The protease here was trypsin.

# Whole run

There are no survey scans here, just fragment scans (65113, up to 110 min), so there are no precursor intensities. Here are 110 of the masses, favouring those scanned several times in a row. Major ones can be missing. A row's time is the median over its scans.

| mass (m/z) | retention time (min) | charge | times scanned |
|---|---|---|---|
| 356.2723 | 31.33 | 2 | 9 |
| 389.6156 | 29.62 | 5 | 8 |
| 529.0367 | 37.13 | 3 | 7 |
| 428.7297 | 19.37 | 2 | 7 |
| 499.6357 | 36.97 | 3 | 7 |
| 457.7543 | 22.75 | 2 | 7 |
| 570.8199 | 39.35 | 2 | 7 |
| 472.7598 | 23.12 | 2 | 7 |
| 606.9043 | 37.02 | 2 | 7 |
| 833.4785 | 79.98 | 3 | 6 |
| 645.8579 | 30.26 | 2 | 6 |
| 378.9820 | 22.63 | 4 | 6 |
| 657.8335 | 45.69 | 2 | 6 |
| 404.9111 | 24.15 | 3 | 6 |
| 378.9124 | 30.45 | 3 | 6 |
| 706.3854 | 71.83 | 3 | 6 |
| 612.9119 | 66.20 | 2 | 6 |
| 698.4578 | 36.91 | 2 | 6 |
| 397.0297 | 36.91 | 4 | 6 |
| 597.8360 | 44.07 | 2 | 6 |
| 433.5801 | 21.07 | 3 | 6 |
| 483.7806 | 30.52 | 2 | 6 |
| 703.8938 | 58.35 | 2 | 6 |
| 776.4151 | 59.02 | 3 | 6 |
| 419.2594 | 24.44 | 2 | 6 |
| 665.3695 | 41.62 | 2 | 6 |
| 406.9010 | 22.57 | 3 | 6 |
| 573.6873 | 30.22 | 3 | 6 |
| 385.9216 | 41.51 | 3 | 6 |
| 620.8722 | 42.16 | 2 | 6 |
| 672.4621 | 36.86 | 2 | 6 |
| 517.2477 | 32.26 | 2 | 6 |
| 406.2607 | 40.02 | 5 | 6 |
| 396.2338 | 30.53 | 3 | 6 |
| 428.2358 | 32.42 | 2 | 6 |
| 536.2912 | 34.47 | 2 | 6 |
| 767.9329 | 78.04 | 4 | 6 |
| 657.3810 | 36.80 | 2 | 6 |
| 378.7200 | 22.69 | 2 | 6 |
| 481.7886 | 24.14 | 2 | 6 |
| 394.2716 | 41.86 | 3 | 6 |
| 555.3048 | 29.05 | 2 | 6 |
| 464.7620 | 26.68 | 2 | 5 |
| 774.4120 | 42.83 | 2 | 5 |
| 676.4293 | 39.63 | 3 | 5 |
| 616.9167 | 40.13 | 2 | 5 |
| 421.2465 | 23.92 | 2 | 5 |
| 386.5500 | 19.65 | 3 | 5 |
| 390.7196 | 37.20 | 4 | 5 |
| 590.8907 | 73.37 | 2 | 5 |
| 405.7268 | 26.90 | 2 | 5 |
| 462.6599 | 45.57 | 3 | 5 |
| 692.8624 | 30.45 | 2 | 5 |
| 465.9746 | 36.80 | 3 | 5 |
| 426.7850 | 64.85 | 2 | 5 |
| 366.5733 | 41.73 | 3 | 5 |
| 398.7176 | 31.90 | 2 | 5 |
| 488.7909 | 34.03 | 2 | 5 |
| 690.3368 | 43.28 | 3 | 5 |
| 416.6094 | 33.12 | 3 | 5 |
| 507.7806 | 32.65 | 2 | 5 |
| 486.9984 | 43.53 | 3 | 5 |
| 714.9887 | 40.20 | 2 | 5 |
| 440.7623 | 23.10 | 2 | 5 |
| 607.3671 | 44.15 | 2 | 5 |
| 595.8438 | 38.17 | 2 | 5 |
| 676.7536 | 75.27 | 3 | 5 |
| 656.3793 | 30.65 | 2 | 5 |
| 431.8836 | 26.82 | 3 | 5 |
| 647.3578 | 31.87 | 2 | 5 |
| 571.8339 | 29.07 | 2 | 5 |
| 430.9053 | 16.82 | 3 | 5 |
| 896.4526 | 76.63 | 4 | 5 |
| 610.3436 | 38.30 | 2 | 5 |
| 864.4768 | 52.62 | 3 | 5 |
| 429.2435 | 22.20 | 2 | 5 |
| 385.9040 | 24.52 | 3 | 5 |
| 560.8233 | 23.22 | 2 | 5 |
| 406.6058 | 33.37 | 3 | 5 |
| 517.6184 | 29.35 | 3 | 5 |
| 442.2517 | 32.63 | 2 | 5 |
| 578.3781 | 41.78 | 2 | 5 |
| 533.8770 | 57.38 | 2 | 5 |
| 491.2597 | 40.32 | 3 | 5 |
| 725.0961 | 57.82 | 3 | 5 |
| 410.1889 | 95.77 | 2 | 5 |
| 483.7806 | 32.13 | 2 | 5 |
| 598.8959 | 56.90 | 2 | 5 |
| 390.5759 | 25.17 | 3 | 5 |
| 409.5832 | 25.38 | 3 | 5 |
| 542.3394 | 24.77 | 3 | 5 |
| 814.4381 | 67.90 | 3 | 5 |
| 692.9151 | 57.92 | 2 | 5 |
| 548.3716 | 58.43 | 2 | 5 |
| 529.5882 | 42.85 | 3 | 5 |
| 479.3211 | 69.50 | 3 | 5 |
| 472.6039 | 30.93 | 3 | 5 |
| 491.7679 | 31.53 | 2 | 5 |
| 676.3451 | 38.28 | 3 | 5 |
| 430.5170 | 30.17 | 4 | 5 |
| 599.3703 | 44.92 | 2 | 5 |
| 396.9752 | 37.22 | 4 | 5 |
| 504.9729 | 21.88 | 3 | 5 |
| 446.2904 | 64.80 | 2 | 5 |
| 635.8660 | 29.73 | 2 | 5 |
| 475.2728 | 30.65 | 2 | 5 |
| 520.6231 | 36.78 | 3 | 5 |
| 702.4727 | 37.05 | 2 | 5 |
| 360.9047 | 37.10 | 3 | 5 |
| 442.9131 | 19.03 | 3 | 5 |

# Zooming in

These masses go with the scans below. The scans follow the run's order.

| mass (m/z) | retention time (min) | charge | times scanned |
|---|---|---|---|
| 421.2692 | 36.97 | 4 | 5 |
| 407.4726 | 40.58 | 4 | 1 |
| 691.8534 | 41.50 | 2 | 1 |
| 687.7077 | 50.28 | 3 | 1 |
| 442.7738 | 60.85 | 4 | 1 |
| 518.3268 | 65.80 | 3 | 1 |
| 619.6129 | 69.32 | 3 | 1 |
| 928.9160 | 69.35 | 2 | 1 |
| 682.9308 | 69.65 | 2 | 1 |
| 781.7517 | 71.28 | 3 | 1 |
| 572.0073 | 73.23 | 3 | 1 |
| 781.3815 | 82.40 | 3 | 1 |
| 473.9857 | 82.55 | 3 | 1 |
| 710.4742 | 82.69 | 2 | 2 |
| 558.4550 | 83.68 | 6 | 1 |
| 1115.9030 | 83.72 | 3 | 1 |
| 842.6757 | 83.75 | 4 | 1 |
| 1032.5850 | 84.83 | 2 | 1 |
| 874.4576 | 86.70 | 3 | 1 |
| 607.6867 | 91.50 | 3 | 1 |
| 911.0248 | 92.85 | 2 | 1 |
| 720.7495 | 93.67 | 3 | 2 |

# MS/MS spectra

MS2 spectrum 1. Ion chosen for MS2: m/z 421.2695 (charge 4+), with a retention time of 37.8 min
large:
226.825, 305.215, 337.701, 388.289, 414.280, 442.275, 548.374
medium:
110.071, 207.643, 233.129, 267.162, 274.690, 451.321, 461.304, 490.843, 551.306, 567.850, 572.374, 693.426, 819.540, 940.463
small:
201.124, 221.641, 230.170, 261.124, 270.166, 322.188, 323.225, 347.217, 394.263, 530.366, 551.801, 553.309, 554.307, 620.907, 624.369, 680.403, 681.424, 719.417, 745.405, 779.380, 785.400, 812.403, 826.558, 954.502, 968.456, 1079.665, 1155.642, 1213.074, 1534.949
Peak labels: none made
Top candidate: unassigned

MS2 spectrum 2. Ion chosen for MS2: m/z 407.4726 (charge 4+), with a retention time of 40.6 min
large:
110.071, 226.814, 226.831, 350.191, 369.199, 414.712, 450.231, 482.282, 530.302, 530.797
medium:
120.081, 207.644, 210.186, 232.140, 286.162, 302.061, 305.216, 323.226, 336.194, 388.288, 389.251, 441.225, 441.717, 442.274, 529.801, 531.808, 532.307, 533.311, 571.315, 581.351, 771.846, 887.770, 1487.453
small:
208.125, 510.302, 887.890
Peak labels: 110.071 (H immonium), 120.081 (F immonium), 232.140 (y2), 286.162 (b2++), 305.216 (cleaved tag), 350.191 (b3++), 369.199 (y3), 414.712 (b4++), 441.225 (b5-H2O++), 441.717 (b5-NH3++), 442.274 (b1), 450.231 (b5++), 482.282 (y4), 571.315 (b2), 581.351 (y5)
Top candidate: [TMTpro]-HEQEAFVLHGR (confidence 0.99)

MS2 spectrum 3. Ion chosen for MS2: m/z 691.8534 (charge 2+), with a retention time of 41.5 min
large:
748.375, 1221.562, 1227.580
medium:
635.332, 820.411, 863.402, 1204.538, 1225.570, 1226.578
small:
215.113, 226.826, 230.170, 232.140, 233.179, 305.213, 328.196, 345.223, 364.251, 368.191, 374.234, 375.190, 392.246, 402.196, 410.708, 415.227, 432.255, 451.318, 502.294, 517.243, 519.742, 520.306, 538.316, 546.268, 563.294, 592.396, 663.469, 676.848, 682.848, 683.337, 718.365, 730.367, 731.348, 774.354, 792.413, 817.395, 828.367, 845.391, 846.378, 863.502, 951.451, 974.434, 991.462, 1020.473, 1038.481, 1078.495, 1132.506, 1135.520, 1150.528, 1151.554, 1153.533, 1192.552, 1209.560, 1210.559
Peak labels: 215.113 (y2-NH3), 232.140 (y2), 305.213 (cleaved tag), 328.196 (y3-NH3), 345.223 (y3), 364.251 (a1), 392.246 (b1), 415.227 (y4-NH3), 432.255 (y4), 502.294 (b2-H2O), 520.306 (b2), 546.268 (y5-NH3), 563.294 (y5), 635.332 (b3), 682.848 (p-H2O++), 683.337 (p-NH3++), 730.367 (y8-H2O), 731.348 (y8-NH3), 748.375 (y8), 792.413 (a6), 820.411 (b6), 845.391 (y9-H2O), 846.378 (y9-NH3), 863.402 (y9), 951.451 (b7), 974.434 (y10-NH3), 991.462 (y10), 1020.473 (b8-H2O), 1038.481 (b8)
Top candidate: [TMTpro]-SQN[Deamidated]GGAMSLGR (confidence 0.99)

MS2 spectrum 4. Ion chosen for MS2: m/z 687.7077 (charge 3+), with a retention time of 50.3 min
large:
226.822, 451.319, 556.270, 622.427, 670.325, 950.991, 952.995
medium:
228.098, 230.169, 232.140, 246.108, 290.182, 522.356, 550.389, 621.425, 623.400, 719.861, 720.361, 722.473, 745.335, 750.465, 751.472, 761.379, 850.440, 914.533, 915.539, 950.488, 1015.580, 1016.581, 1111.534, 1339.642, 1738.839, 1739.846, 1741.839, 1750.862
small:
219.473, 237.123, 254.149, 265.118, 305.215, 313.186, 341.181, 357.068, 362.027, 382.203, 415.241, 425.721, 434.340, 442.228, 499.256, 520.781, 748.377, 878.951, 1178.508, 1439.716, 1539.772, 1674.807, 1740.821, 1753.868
Peak labels: 305.215 (cleaved tag), 425.721 (b4-NH3++), 451.319 (y1), 522.356 (y2), 556.270 (b6++), 623.400 (y3), 670.325 (b8++), 719.861 (b9++), 720.361 (b9++ isotope), 722.473 (y4), 761.379 (b10-H2O++), 850.440 (b4-NH3), 1111.534 (b6), 1339.642 (b8), 1539.772 (b10)
Top candidate: [TMTpro]-YNREEDIDVTAK[TMTpro] (confidence 0.90)

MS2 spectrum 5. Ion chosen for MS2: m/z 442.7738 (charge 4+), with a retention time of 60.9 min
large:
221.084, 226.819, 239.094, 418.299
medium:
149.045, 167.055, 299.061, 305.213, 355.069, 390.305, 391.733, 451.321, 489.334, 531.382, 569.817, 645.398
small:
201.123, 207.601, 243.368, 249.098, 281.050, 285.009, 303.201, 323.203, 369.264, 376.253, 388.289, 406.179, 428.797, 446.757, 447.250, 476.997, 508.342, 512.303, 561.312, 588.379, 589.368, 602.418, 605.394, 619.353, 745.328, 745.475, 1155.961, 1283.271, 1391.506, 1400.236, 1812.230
Peak labels: 305.213 (cleaved tag), 323.203 (y3++), 390.305 (a1), 391.733 (y4++), 418.299 (b1), 447.250 (y5-NH3++), 451.321 (y1), 512.303 (y6++), 531.382 (b2), 569.817 (y7++), 588.379 (y2), 619.353 (y8++), 645.398 (y3), 745.475 (b4)
Top candidate: [TMTpro]-LLVDIQHGHK[TMTpro] (confidence 0.99)

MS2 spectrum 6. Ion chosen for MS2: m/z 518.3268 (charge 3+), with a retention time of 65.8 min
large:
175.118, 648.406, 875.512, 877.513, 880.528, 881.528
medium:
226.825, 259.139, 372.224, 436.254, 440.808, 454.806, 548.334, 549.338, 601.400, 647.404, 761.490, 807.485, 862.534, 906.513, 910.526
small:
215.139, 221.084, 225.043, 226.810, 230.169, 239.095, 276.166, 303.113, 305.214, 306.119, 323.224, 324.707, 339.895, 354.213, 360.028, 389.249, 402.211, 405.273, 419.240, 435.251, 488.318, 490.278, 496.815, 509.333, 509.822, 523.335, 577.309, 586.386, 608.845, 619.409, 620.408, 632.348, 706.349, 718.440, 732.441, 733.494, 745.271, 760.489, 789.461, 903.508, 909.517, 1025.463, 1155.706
Peak labels: none made
Top candidate: unidentified

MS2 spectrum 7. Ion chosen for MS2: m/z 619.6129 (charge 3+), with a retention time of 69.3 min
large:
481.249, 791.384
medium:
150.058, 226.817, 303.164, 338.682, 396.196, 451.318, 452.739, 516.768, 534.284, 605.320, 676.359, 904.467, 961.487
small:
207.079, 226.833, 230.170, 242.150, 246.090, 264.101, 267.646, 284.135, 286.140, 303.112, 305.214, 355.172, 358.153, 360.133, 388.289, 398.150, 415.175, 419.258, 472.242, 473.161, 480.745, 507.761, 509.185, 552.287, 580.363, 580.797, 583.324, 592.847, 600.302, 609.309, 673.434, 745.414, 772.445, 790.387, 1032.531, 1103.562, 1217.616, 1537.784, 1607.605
Peak labels: 150.058 (y1), 207.079 (y2), 242.150 (int(LGA)), 246.090 (y3-H2O), 264.101 (y3), 286.140 (int(DLG)), 303.112 (int(GGMG)), 305.214 (cleaved tag), 419.258 (b1), 509.185 (y6), 534.284 (b2), 605.320 (b3), 676.359 (b4), 791.384 (b5), 904.467 (b6), 961.487 (b7), 1032.531 (b8), 1103.562 (b9), 1217.616 (b11)
Top candidate: [TMTpro]-NDAADLGAAGGMGGMGGM (confidence 0.99)

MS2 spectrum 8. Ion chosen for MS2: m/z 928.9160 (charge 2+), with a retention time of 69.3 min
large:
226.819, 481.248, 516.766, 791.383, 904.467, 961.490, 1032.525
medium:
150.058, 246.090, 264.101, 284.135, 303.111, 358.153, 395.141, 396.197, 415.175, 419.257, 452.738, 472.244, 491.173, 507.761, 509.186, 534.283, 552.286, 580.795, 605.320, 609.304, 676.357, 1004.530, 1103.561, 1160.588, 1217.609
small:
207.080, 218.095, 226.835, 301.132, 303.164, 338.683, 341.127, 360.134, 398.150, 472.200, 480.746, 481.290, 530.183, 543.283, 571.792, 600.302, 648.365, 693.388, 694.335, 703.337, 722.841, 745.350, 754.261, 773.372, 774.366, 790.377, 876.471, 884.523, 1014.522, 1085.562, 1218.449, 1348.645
The same neutral mass as scan 7, in a different charge state and at about the same time. The peaks in common include that scan's b7, b8, b9, b11, y1, y2, y3 and y6.
Peak labels: 150.058 (y1), 207.080 (y2), 246.090 (y3-H2O), 264.101 (y3), 303.111 (int(GGMG)), 395.141 (y4), 419.257 (b1), 509.186 (y6), 534.283 (b2), 605.320 (b3), 648.365 (a4), 676.357 (b4), 754.261 (y9), 773.372 (b5-H2O), 791.383 (b5), 876.471 (a6), 904.467 (b6), 961.490 (b7), 1004.530 (a8), 1014.522 (b8-H2O), 1032.525 (b8), 1085.562 (b9-H2O), 1103.561 (b9), 1160.588 (b10), 1217.609 (b11), 1348.645 (b12)
Top candidate: [TMTpro]-NDAADLGAAGGMGGMGGM (confidence 0.99)

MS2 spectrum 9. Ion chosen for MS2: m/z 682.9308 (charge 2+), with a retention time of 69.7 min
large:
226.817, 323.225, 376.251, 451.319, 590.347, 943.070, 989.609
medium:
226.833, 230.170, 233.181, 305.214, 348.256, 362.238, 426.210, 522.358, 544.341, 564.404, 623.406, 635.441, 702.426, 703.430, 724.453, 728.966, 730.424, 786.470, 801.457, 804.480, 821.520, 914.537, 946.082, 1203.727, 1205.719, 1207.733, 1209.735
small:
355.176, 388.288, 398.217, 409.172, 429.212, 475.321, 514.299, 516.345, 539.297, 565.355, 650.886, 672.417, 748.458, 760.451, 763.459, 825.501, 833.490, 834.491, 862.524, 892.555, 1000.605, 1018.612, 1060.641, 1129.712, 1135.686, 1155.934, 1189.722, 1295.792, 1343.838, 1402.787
Peak labels: 305.214 (cleaved tag), 348.256 (a1), 355.176 (int(PAW)), 376.251 (b1), 426.210 (int(PAWA)), 451.319 (y1), 516.345 (a3), 539.297 (int(PAWAL)), 544.341 (b3), 564.404 (y2), 635.441 (y3), 702.426 (a4), 730.424 (b4), 801.457 (b5), 821.520 (y4), 892.555 (y5), 914.537 (b6), 989.609 (y6)
Top candidate: [TMTpro]-APAWALK[TMTpro] (confidence 0.99)

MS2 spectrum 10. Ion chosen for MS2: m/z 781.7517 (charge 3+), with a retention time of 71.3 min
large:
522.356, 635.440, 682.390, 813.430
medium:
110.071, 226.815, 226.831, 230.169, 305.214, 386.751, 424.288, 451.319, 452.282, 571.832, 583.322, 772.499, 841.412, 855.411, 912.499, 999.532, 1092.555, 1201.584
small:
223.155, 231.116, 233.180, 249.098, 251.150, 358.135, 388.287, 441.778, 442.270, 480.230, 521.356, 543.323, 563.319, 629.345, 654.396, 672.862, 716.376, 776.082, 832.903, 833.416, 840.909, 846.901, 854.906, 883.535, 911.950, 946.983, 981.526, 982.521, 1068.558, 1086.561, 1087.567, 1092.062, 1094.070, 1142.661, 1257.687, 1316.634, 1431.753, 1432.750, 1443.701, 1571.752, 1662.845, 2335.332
Peak labels: 110.071 (H immonium), 223.155 (int(HI-CO)), 231.116 (int(MV)), 251.150 (int(HI)), 305.214 (cleaved tag), 358.135 (int(N[Deamidated]GGQ)), 386.751 (y4++), 424.288 (a1), 442.270 (y5-NH3++), 451.319 (y1), 452.282 (b1), 522.356 (y2), 543.323 (y7++), 563.319 (y8-NH3++), 571.832 (y8++), 583.322 (b2), 629.345 (y9++), 635.440 (y3), 654.396 (a3), 672.862 (y10++), 682.390 (b3), 716.376 (y11++), 772.499 (y4), 776.082 (p-NH3+++), 813.430 (b4), 854.906 (b13++), 855.411 (b13++ isotope), 883.535 (y5-NH3), 912.499 (b5), 981.526 (b6-H2O), 999.532 (b6), 1068.558 (b7-H2O), 1086.561 (b7), 1087.567 (b7 isotope), 1142.661 (y8), 1201.584 (b8), 1257.687 (y9), 1431.753 (y11), 1432.750 (y11 isotope), 1443.701 (b11), 1571.752 (b12)
Top candidate: [TMTpro]-FMVMVSSN[Deamidated]GGQQHIAK[TMTpro] (confidence 0.99)

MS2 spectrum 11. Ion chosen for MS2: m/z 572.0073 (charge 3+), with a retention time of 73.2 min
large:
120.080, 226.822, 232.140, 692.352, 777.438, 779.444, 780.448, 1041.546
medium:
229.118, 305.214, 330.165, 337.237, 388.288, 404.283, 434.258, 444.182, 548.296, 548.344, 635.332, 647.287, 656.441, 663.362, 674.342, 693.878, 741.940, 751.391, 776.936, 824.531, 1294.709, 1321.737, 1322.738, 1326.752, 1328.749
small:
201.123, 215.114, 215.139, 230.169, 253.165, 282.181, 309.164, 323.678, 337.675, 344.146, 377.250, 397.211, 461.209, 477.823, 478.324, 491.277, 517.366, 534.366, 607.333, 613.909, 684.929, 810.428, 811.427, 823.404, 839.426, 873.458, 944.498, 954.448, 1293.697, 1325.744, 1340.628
Peak labels: 215.114 (y2-NH3), 232.140 (y2), 282.181 (int(PAI)), 305.214 (cleaved tag), 337.237 (b3++), 377.250 (b4-NH3++), 404.283 (b1), 444.182 (y4-NH3), 461.209 (y4), 477.823 (b6++), 478.324 (b6++ isotope), 517.366 (b2), 534.366 (b7++), 647.287 (y5), 656.441 (b3-NH3), 741.940 (b10++), 824.531 (b5-NH3), 873.458 (y7), 944.498 (y8), 1041.546 (y9), 1293.697 (y11-NH3)
Top candidate: [TMTpro]-VLRPAILWNDGR (confidence 0.99)

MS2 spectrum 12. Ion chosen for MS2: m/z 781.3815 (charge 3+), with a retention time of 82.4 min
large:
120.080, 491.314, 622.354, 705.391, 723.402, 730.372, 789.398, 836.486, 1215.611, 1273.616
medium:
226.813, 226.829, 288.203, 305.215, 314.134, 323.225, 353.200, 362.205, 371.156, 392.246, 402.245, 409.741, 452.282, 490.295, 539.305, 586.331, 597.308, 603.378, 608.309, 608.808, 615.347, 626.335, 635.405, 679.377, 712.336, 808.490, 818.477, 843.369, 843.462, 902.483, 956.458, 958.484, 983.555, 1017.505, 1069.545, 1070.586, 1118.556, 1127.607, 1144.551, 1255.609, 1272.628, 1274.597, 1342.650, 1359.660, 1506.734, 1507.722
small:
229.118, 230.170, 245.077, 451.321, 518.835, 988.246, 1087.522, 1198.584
Peak labels: 120.080 (F immonium), 288.203 (y2), 305.215 (cleaved tag), 452.282 (b1), 597.308 (y5), 615.347 (b2), 712.336 (y6), 730.372 (b3), 843.369 (y7), 843.462 (b4), 956.458 (y8), 958.484 (b5), 1069.545 (y9), 1087.522 (b6), 1144.551 (b7), 1198.584 (y10), 1255.609 (y11)
Top candidate: [TMTpro]-FYDIDEGEILMDGHDLR (confidence 0.99)
Looks chimeric with: [TMTpro]-SVMTLFSGPTDIYSHQVR, 3+, precursor 781.41. Ions: 402.245 (y3), 491.314 (b2), 539.305 (y4), 622.354 (b3), 626.335 (y5), 723.402 (b4), 789.398 (y6), 836.486 (b5), 902.483 (y7), 983.555 (b6), 1017.505 (y8), 1070.586 (b7), 1118.556 (y9), 1127.607 (b8), 1215.611 (y10), 1272.628 (y11), 1359.660 (y12), 1506.734 (y13)

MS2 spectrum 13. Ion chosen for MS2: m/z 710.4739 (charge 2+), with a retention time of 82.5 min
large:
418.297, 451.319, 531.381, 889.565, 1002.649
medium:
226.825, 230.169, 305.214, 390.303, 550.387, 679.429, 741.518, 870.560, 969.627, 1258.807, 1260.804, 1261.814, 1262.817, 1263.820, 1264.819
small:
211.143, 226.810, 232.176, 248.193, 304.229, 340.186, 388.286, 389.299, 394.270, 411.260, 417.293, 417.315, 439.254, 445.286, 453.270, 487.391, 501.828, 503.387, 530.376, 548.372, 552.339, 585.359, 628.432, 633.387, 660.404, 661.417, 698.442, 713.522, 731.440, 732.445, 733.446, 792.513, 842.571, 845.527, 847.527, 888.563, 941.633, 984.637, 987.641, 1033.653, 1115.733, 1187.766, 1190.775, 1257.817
Peak labels: 211.143 (int(LP)), 305.214 (cleaved tag), 340.186 (int(PLE)), 390.303 (a1), 418.297 (b1), 439.254 (int(PLEV)), 445.286 (y5++), 451.319 (y1), 453.270 (int(LPLE)), 501.828 (y6++), 503.387 (a2), 531.381 (b2), 550.387 (y2), 628.432 (b3), 661.417 (y3-H2O), 679.429 (y3), 713.522 (a4), 741.518 (b4), 792.513 (y4), 842.571 (a5), 870.560 (b5), 889.565 (y5), 941.633 (a6), 969.627 (b6), 984.637 (y6-H2O), 1002.649 (y6)
Top candidate: [TMTpro]-ILPLEVK[TMTpro] (confidence 0.98)

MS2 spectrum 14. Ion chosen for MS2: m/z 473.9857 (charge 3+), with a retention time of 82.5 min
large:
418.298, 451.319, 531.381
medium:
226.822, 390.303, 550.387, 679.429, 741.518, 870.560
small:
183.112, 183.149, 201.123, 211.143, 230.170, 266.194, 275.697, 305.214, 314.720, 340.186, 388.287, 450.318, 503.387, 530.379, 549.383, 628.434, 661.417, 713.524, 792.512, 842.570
The same neutral mass as scan 13, in a different charge state and at about the same time. Shared peaks include that scan's b2, b3, b4, b5, y1, y2, y3 and y4.
Peak labels: 183.149 (int(LP-CO)), 211.143 (int(LP)), 275.697 (y2++), 305.214 (cleaved tag), 340.186 (int(PLE)), 390.303 (a1), 418.298 (b1), 451.319 (y1), 503.387 (a2), 531.381 (b2), 550.387 (y2), 628.434 (b3), 661.417 (y3-H2O), 679.429 (y3), 713.524 (a4), 741.518 (b4), 792.512 (y4), 842.570 (a5), 870.560 (b5)
Top candidate: [TMTpro]-ILPLEVK[TMTpro] (confidence 0.99)

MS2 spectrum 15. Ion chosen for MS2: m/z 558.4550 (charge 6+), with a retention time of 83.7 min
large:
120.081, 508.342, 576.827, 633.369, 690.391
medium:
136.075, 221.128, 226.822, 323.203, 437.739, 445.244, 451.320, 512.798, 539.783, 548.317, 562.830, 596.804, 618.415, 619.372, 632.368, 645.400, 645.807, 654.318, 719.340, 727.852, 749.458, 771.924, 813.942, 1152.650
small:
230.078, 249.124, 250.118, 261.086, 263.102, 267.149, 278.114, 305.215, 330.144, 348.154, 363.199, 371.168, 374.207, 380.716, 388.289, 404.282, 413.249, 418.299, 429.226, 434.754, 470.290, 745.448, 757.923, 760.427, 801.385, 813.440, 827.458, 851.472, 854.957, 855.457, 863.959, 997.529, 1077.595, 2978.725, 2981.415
Peak labels: 120.081 (F immonium), 136.075 (Y immonium), 221.128 (int(TF-CO)), 230.078 (int(DN)), 249.124 (int(TF)), 250.118 (int(NY-CO)), 263.102 (int(FD)), 278.114 (int(NY)), 305.215 (cleaved tag), 323.203 (y3++), 380.716 (y4++), 429.226 (y5-NH3++), 434.754 (b4++), 437.739 (y5++), 451.320 (y1), 508.342 (y2), 512.798 (b6++), 539.783 (y7++), 548.317 (b7++), 576.827 (b8++), 596.804 (y8++), 633.369 (b9++), 645.400 (y3), 645.807 (y9-NH3++), 654.318 (y9++), 690.391 (b10++), 719.340 (y10-NH3++), 727.852 (y10++), 760.427 (y4), 771.924 (b11++), 801.385 (y11++), 813.440 (b12-H2O++), 813.942 (b12-H2O++ isotope), 851.472 (b4-NH3), 863.959 (b13-H2O++), 1152.650 (b8)
Top candidate: [TMTpro]-FRPYVGAGINYTTFFDNGFNDHGK[TMTpro] (confidence 0.99)

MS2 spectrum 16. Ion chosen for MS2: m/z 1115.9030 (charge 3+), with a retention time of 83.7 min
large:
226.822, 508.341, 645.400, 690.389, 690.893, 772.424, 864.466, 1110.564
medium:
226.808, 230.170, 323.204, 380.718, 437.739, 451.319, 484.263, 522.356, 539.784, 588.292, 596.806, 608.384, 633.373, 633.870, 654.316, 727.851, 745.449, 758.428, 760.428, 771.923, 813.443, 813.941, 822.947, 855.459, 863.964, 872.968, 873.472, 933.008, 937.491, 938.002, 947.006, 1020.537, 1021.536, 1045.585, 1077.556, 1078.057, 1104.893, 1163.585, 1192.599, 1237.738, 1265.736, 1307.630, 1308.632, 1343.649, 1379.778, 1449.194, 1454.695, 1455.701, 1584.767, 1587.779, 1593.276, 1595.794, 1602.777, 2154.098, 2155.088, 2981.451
Same neutral mass as scan 15, in a different charge state and at about the same time. Recurring here: scan 15's y3++, y4, y4++, y5++, y7++, y8++, y9++ and y10++.
Peak labels: 323.204 (y3++), 380.718 (y4++), 437.739 (y5++), 451.319 (y1), 508.341 (y2), 539.784 (y7++), 588.292 (y8-NH3++), 596.806 (y8++), 608.384 (b2), 633.373 (b9++), 633.870 (b9++ isotope), 645.400 (y3), 654.316 (y9++), 690.389 (b10++), 690.893 (b10++ isotope), 727.851 (y10++), 760.428 (y4), 771.923 (b11++), 772.424 (b11++ isotope), 813.443 (b12-H2O++), 813.941 (b12-NH3++), 863.964 (b13-H2O++), 864.466 (b13-NH3++), 872.968 (b13++), 873.472 (b13++ isotope), 937.491 (b14-H2O++), 1021.536 (y6), 1077.556 (b16++), 1078.057 (b16++ isotope), 1192.599 (y8), 1237.738 (a9), 1265.736 (b9), 1307.630 (y9), 1308.632 (y9 isotope), 1379.778 (b10), 1454.695 (y10), 1455.701 (y10 isotope), 2154.098 (b16), 2155.088 (b16 isotope)
Top candidate: [TMTpro]-FRPYVGAGINYTTFFDNGFNDHGK[TMTpro] (confidence 0.99)

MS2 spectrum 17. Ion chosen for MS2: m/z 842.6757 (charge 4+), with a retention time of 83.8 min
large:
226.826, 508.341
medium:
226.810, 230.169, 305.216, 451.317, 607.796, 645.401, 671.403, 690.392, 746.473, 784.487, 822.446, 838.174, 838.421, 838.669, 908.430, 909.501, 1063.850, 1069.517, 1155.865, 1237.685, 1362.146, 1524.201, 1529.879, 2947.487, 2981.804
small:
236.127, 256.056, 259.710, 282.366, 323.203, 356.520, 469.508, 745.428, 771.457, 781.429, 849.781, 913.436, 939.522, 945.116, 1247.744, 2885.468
Peak labels: 305.216 (cleaved tag), 323.203 (y3++), 451.317 (y1), 508.341 (y2), 607.796 (y8++), 645.401 (y3), 690.392 (b10++), 822.446 (b12++), 838.174 (p-H2O++++), 838.421 (p-NH3++++), 838.669 (p-NH3++++ isotope), 1362.146 (b21++)
Top candidate: [TMTpro]-FRPYVGAGINYTTFFDNGFNDHGK[TMTpro] with a sodium ion in place of a proton (+21.982 Da); the site is not settled (confidence 0.40)

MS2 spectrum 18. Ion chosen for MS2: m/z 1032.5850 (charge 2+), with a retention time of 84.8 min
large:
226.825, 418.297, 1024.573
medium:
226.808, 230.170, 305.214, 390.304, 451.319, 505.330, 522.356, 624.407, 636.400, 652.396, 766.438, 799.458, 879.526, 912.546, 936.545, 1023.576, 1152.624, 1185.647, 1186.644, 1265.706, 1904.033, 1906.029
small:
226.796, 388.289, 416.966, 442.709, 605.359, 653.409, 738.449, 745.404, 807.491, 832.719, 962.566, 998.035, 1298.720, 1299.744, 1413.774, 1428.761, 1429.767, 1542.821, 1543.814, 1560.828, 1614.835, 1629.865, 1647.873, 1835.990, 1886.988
Peak labels: 305.214 (cleaved tag), 390.304 (a1), 418.297 (b1), 451.319 (y1), 505.330 (b2), 522.356 (y2), 624.407 (a3), 636.400 (y3), 652.396 (b3), 738.449 (a4), 766.438 (b4), 799.458 (y4), 879.526 (b5), 912.546 (y5), 936.545 (b6), 1023.576 (b7), 1024.573 (y6-NH3), 1152.624 (b8), 1185.647 (y8), 1186.644 (y8 isotope), 1265.706 (b9), 1298.720 (y9), 1428.761 (b10), 1429.767 (b10 isotope), 1542.821 (b11), 1543.814 (b11 isotope), 1629.865 (y12-NH3)
Top candidate: [TMTpro]-LSFNLGSELYNAK[TMTpro] (confidence 0.99)

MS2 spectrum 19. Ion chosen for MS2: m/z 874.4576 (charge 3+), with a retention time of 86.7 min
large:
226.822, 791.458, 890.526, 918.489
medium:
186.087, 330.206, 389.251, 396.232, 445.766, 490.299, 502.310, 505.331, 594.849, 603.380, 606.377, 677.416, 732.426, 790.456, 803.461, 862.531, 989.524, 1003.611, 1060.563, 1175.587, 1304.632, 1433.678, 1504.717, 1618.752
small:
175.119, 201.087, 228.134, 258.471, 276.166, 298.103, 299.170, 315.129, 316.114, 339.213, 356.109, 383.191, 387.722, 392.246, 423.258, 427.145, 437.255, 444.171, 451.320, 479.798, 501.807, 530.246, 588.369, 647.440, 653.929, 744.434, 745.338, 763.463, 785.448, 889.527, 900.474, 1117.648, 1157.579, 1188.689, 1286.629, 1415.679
Peak labels: 175.119 (y1), 186.087 (int(AN)), 201.087 (int(AE)), 228.134 (int(IN)), 276.166 (y2), 298.103 (int(EDA-H2O)), 299.170 (int(INA)), 315.129 (int(NAE)), 316.114 (int(EDA)), 389.251 (y3), 392.246 (b1), 444.171 (int(NAEE)), 490.299 (y4), 505.331 (b2), 588.369 (b3-H2O), 603.380 (y5), 606.377 (b3), 677.416 (b4), 732.426 (y6), 763.463 (a5), 785.448 (y7-H2O), 791.458 (b5), 803.461 (y7), 862.531 (a6), 890.526 (b6), 900.474 (y8-H2O), 918.489 (y8), 989.524 (y9), 1003.611 (b7), 1060.563 (y10), 1117.648 (b8), 1157.579 (y11-H2O), 1175.587 (y11), 1188.689 (b9), 1286.629 (y12-H2O), 1304.632 (y12), 1433.678 (y13), 1504.717 (y14), 1618.752 (y15)
Top candidate: [TMTpro]-SITANVINAEEDAADAELTLTR (confidence 0.99)

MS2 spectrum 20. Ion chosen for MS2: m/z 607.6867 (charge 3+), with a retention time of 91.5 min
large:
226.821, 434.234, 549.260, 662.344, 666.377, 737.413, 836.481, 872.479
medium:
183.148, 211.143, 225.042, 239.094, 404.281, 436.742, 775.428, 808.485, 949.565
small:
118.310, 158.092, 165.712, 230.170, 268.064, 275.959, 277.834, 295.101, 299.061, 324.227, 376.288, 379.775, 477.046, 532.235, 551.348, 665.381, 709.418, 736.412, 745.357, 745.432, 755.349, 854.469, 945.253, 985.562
Peak labels: 158.092 (y1-NH3), 183.148 (int(LP-CO)), 211.143 (int(LP)), 324.227 (int(LPL)), 376.288 (a1), 404.281 (b1), 434.234 (y4), 436.742 (y8++), 532.235 (y5-NH3), 549.260 (y5), 551.348 (b2), 662.344 (y6), 666.377 (b3), 709.418 (a4), 737.413 (b4), 775.428 (y7), 808.485 (a5), 836.481 (b5), 854.469 (y8-H2O), 872.479 (y8), 949.565 (b6), 985.562 (y9)
Top candidate: [TMTpro]-VFDAVLPLLN[Deamidated]TSAR (confidence 0.99)

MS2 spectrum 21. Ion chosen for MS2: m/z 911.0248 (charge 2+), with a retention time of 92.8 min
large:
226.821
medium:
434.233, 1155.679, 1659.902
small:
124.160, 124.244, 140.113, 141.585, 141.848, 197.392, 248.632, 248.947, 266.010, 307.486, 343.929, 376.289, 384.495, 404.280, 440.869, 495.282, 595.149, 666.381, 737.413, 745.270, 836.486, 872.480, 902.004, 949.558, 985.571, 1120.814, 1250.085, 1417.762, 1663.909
The same neutral mass as scan 20, at another charge. Recurring here: scan 20's b1, b3, b4, b5, b6, y4, y8 and y9.
Peak labels: 376.289 (a1), 404.280 (b1), 434.233 (y4), 666.381 (b3), 737.413 (b4), 836.486 (b5), 872.480 (y8), 902.004 (p-H2O++), 949.558 (b6), 985.571 (y9), 1155.679 (y11), 1417.762 (y13)
Top candidate: [TMTpro]-VFDAVLPLLN[Deamidated]TSAR (confidence 0.85)

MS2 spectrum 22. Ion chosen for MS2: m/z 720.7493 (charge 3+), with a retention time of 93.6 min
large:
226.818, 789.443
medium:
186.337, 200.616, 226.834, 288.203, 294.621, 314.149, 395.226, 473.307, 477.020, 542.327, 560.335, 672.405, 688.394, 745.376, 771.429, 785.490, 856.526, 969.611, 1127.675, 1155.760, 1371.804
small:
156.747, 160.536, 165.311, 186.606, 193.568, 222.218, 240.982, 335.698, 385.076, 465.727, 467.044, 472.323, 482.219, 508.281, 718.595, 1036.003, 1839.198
Peak labels: 288.203 (y2), 472.323 (y4), 473.307 (b2), 542.327 (b3-H2O), 560.335 (b3), 672.405 (y6), 688.394 (b4), 771.429 (b5-H2O), 785.490 (y7), 789.443 (b5), 856.526 (y8), 969.611 (y9), 1127.675 (y11), 1371.804 (y13)
Top candidate: [TMTpro]-PASQTPFSALALAELAIR (confidence 0.99)

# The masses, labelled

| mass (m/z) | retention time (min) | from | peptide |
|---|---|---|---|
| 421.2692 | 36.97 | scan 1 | no label |
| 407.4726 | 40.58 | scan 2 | [TMTpro]-HEQEAFVLHGR |
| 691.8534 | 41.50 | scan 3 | [TMTpro]-SQN[Deamidated]GGAMSLGR |
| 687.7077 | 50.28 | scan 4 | [TMTpro]-YNREEDIDVTAK[TMTpro] |
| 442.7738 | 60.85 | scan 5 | [TMTpro]-LLVDIQHGHK[TMTpro] |
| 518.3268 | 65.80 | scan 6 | no label |
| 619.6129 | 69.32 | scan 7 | [TMTpro]-NDAADLGAAGGMGGMGGM |
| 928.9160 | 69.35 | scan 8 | [TMTpro]-NDAADLGAAGGMGGMGGM |
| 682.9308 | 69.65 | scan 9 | [TMTpro]-APAWALK[TMTpro] |
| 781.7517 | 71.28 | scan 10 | [TMTpro]-FMVMVSSN[Deamidated]GGQQHIAK[TMTpro] |
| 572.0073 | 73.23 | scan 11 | [TMTpro]-VLRPAILWNDGR |
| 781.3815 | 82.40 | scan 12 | [TMTpro]-FYDIDEGEILMDGHDLR |
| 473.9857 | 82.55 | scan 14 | [TMTpro]-ILPLEVK[TMTpro] |
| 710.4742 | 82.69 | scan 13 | [TMTpro]-ILPLEVK[TMTpro] |
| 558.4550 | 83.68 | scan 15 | [TMTpro]-FRPYVGAGINYTTFFDNGFNDHGK[TMTpro] |
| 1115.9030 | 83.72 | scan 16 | [TMTpro]-FRPYVGAGINYTTFFDNGFNDHGK[TMTpro] |
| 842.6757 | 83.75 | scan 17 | [TMTpro]-FRPYVGAGINYTTFFDNGFNDHGK[TMTpro] with a sodium ion in place of a proton (+21.982 Da) (unlocalised) (only a guess) |
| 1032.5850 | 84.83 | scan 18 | [TMTpro]-LSFNLGSELYNAK[TMTpro] |
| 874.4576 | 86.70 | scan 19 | [TMTpro]-SITANVINAEEDAADAELTLTR |
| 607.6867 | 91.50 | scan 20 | [TMTpro]-VFDAVLPLLN[Deamidated]TSAR |
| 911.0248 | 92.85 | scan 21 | [TMTpro]-VFDAVLPLLN[Deamidated]TSAR |
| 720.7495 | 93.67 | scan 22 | [TMTpro]-PASQTPFSALALAELAIR |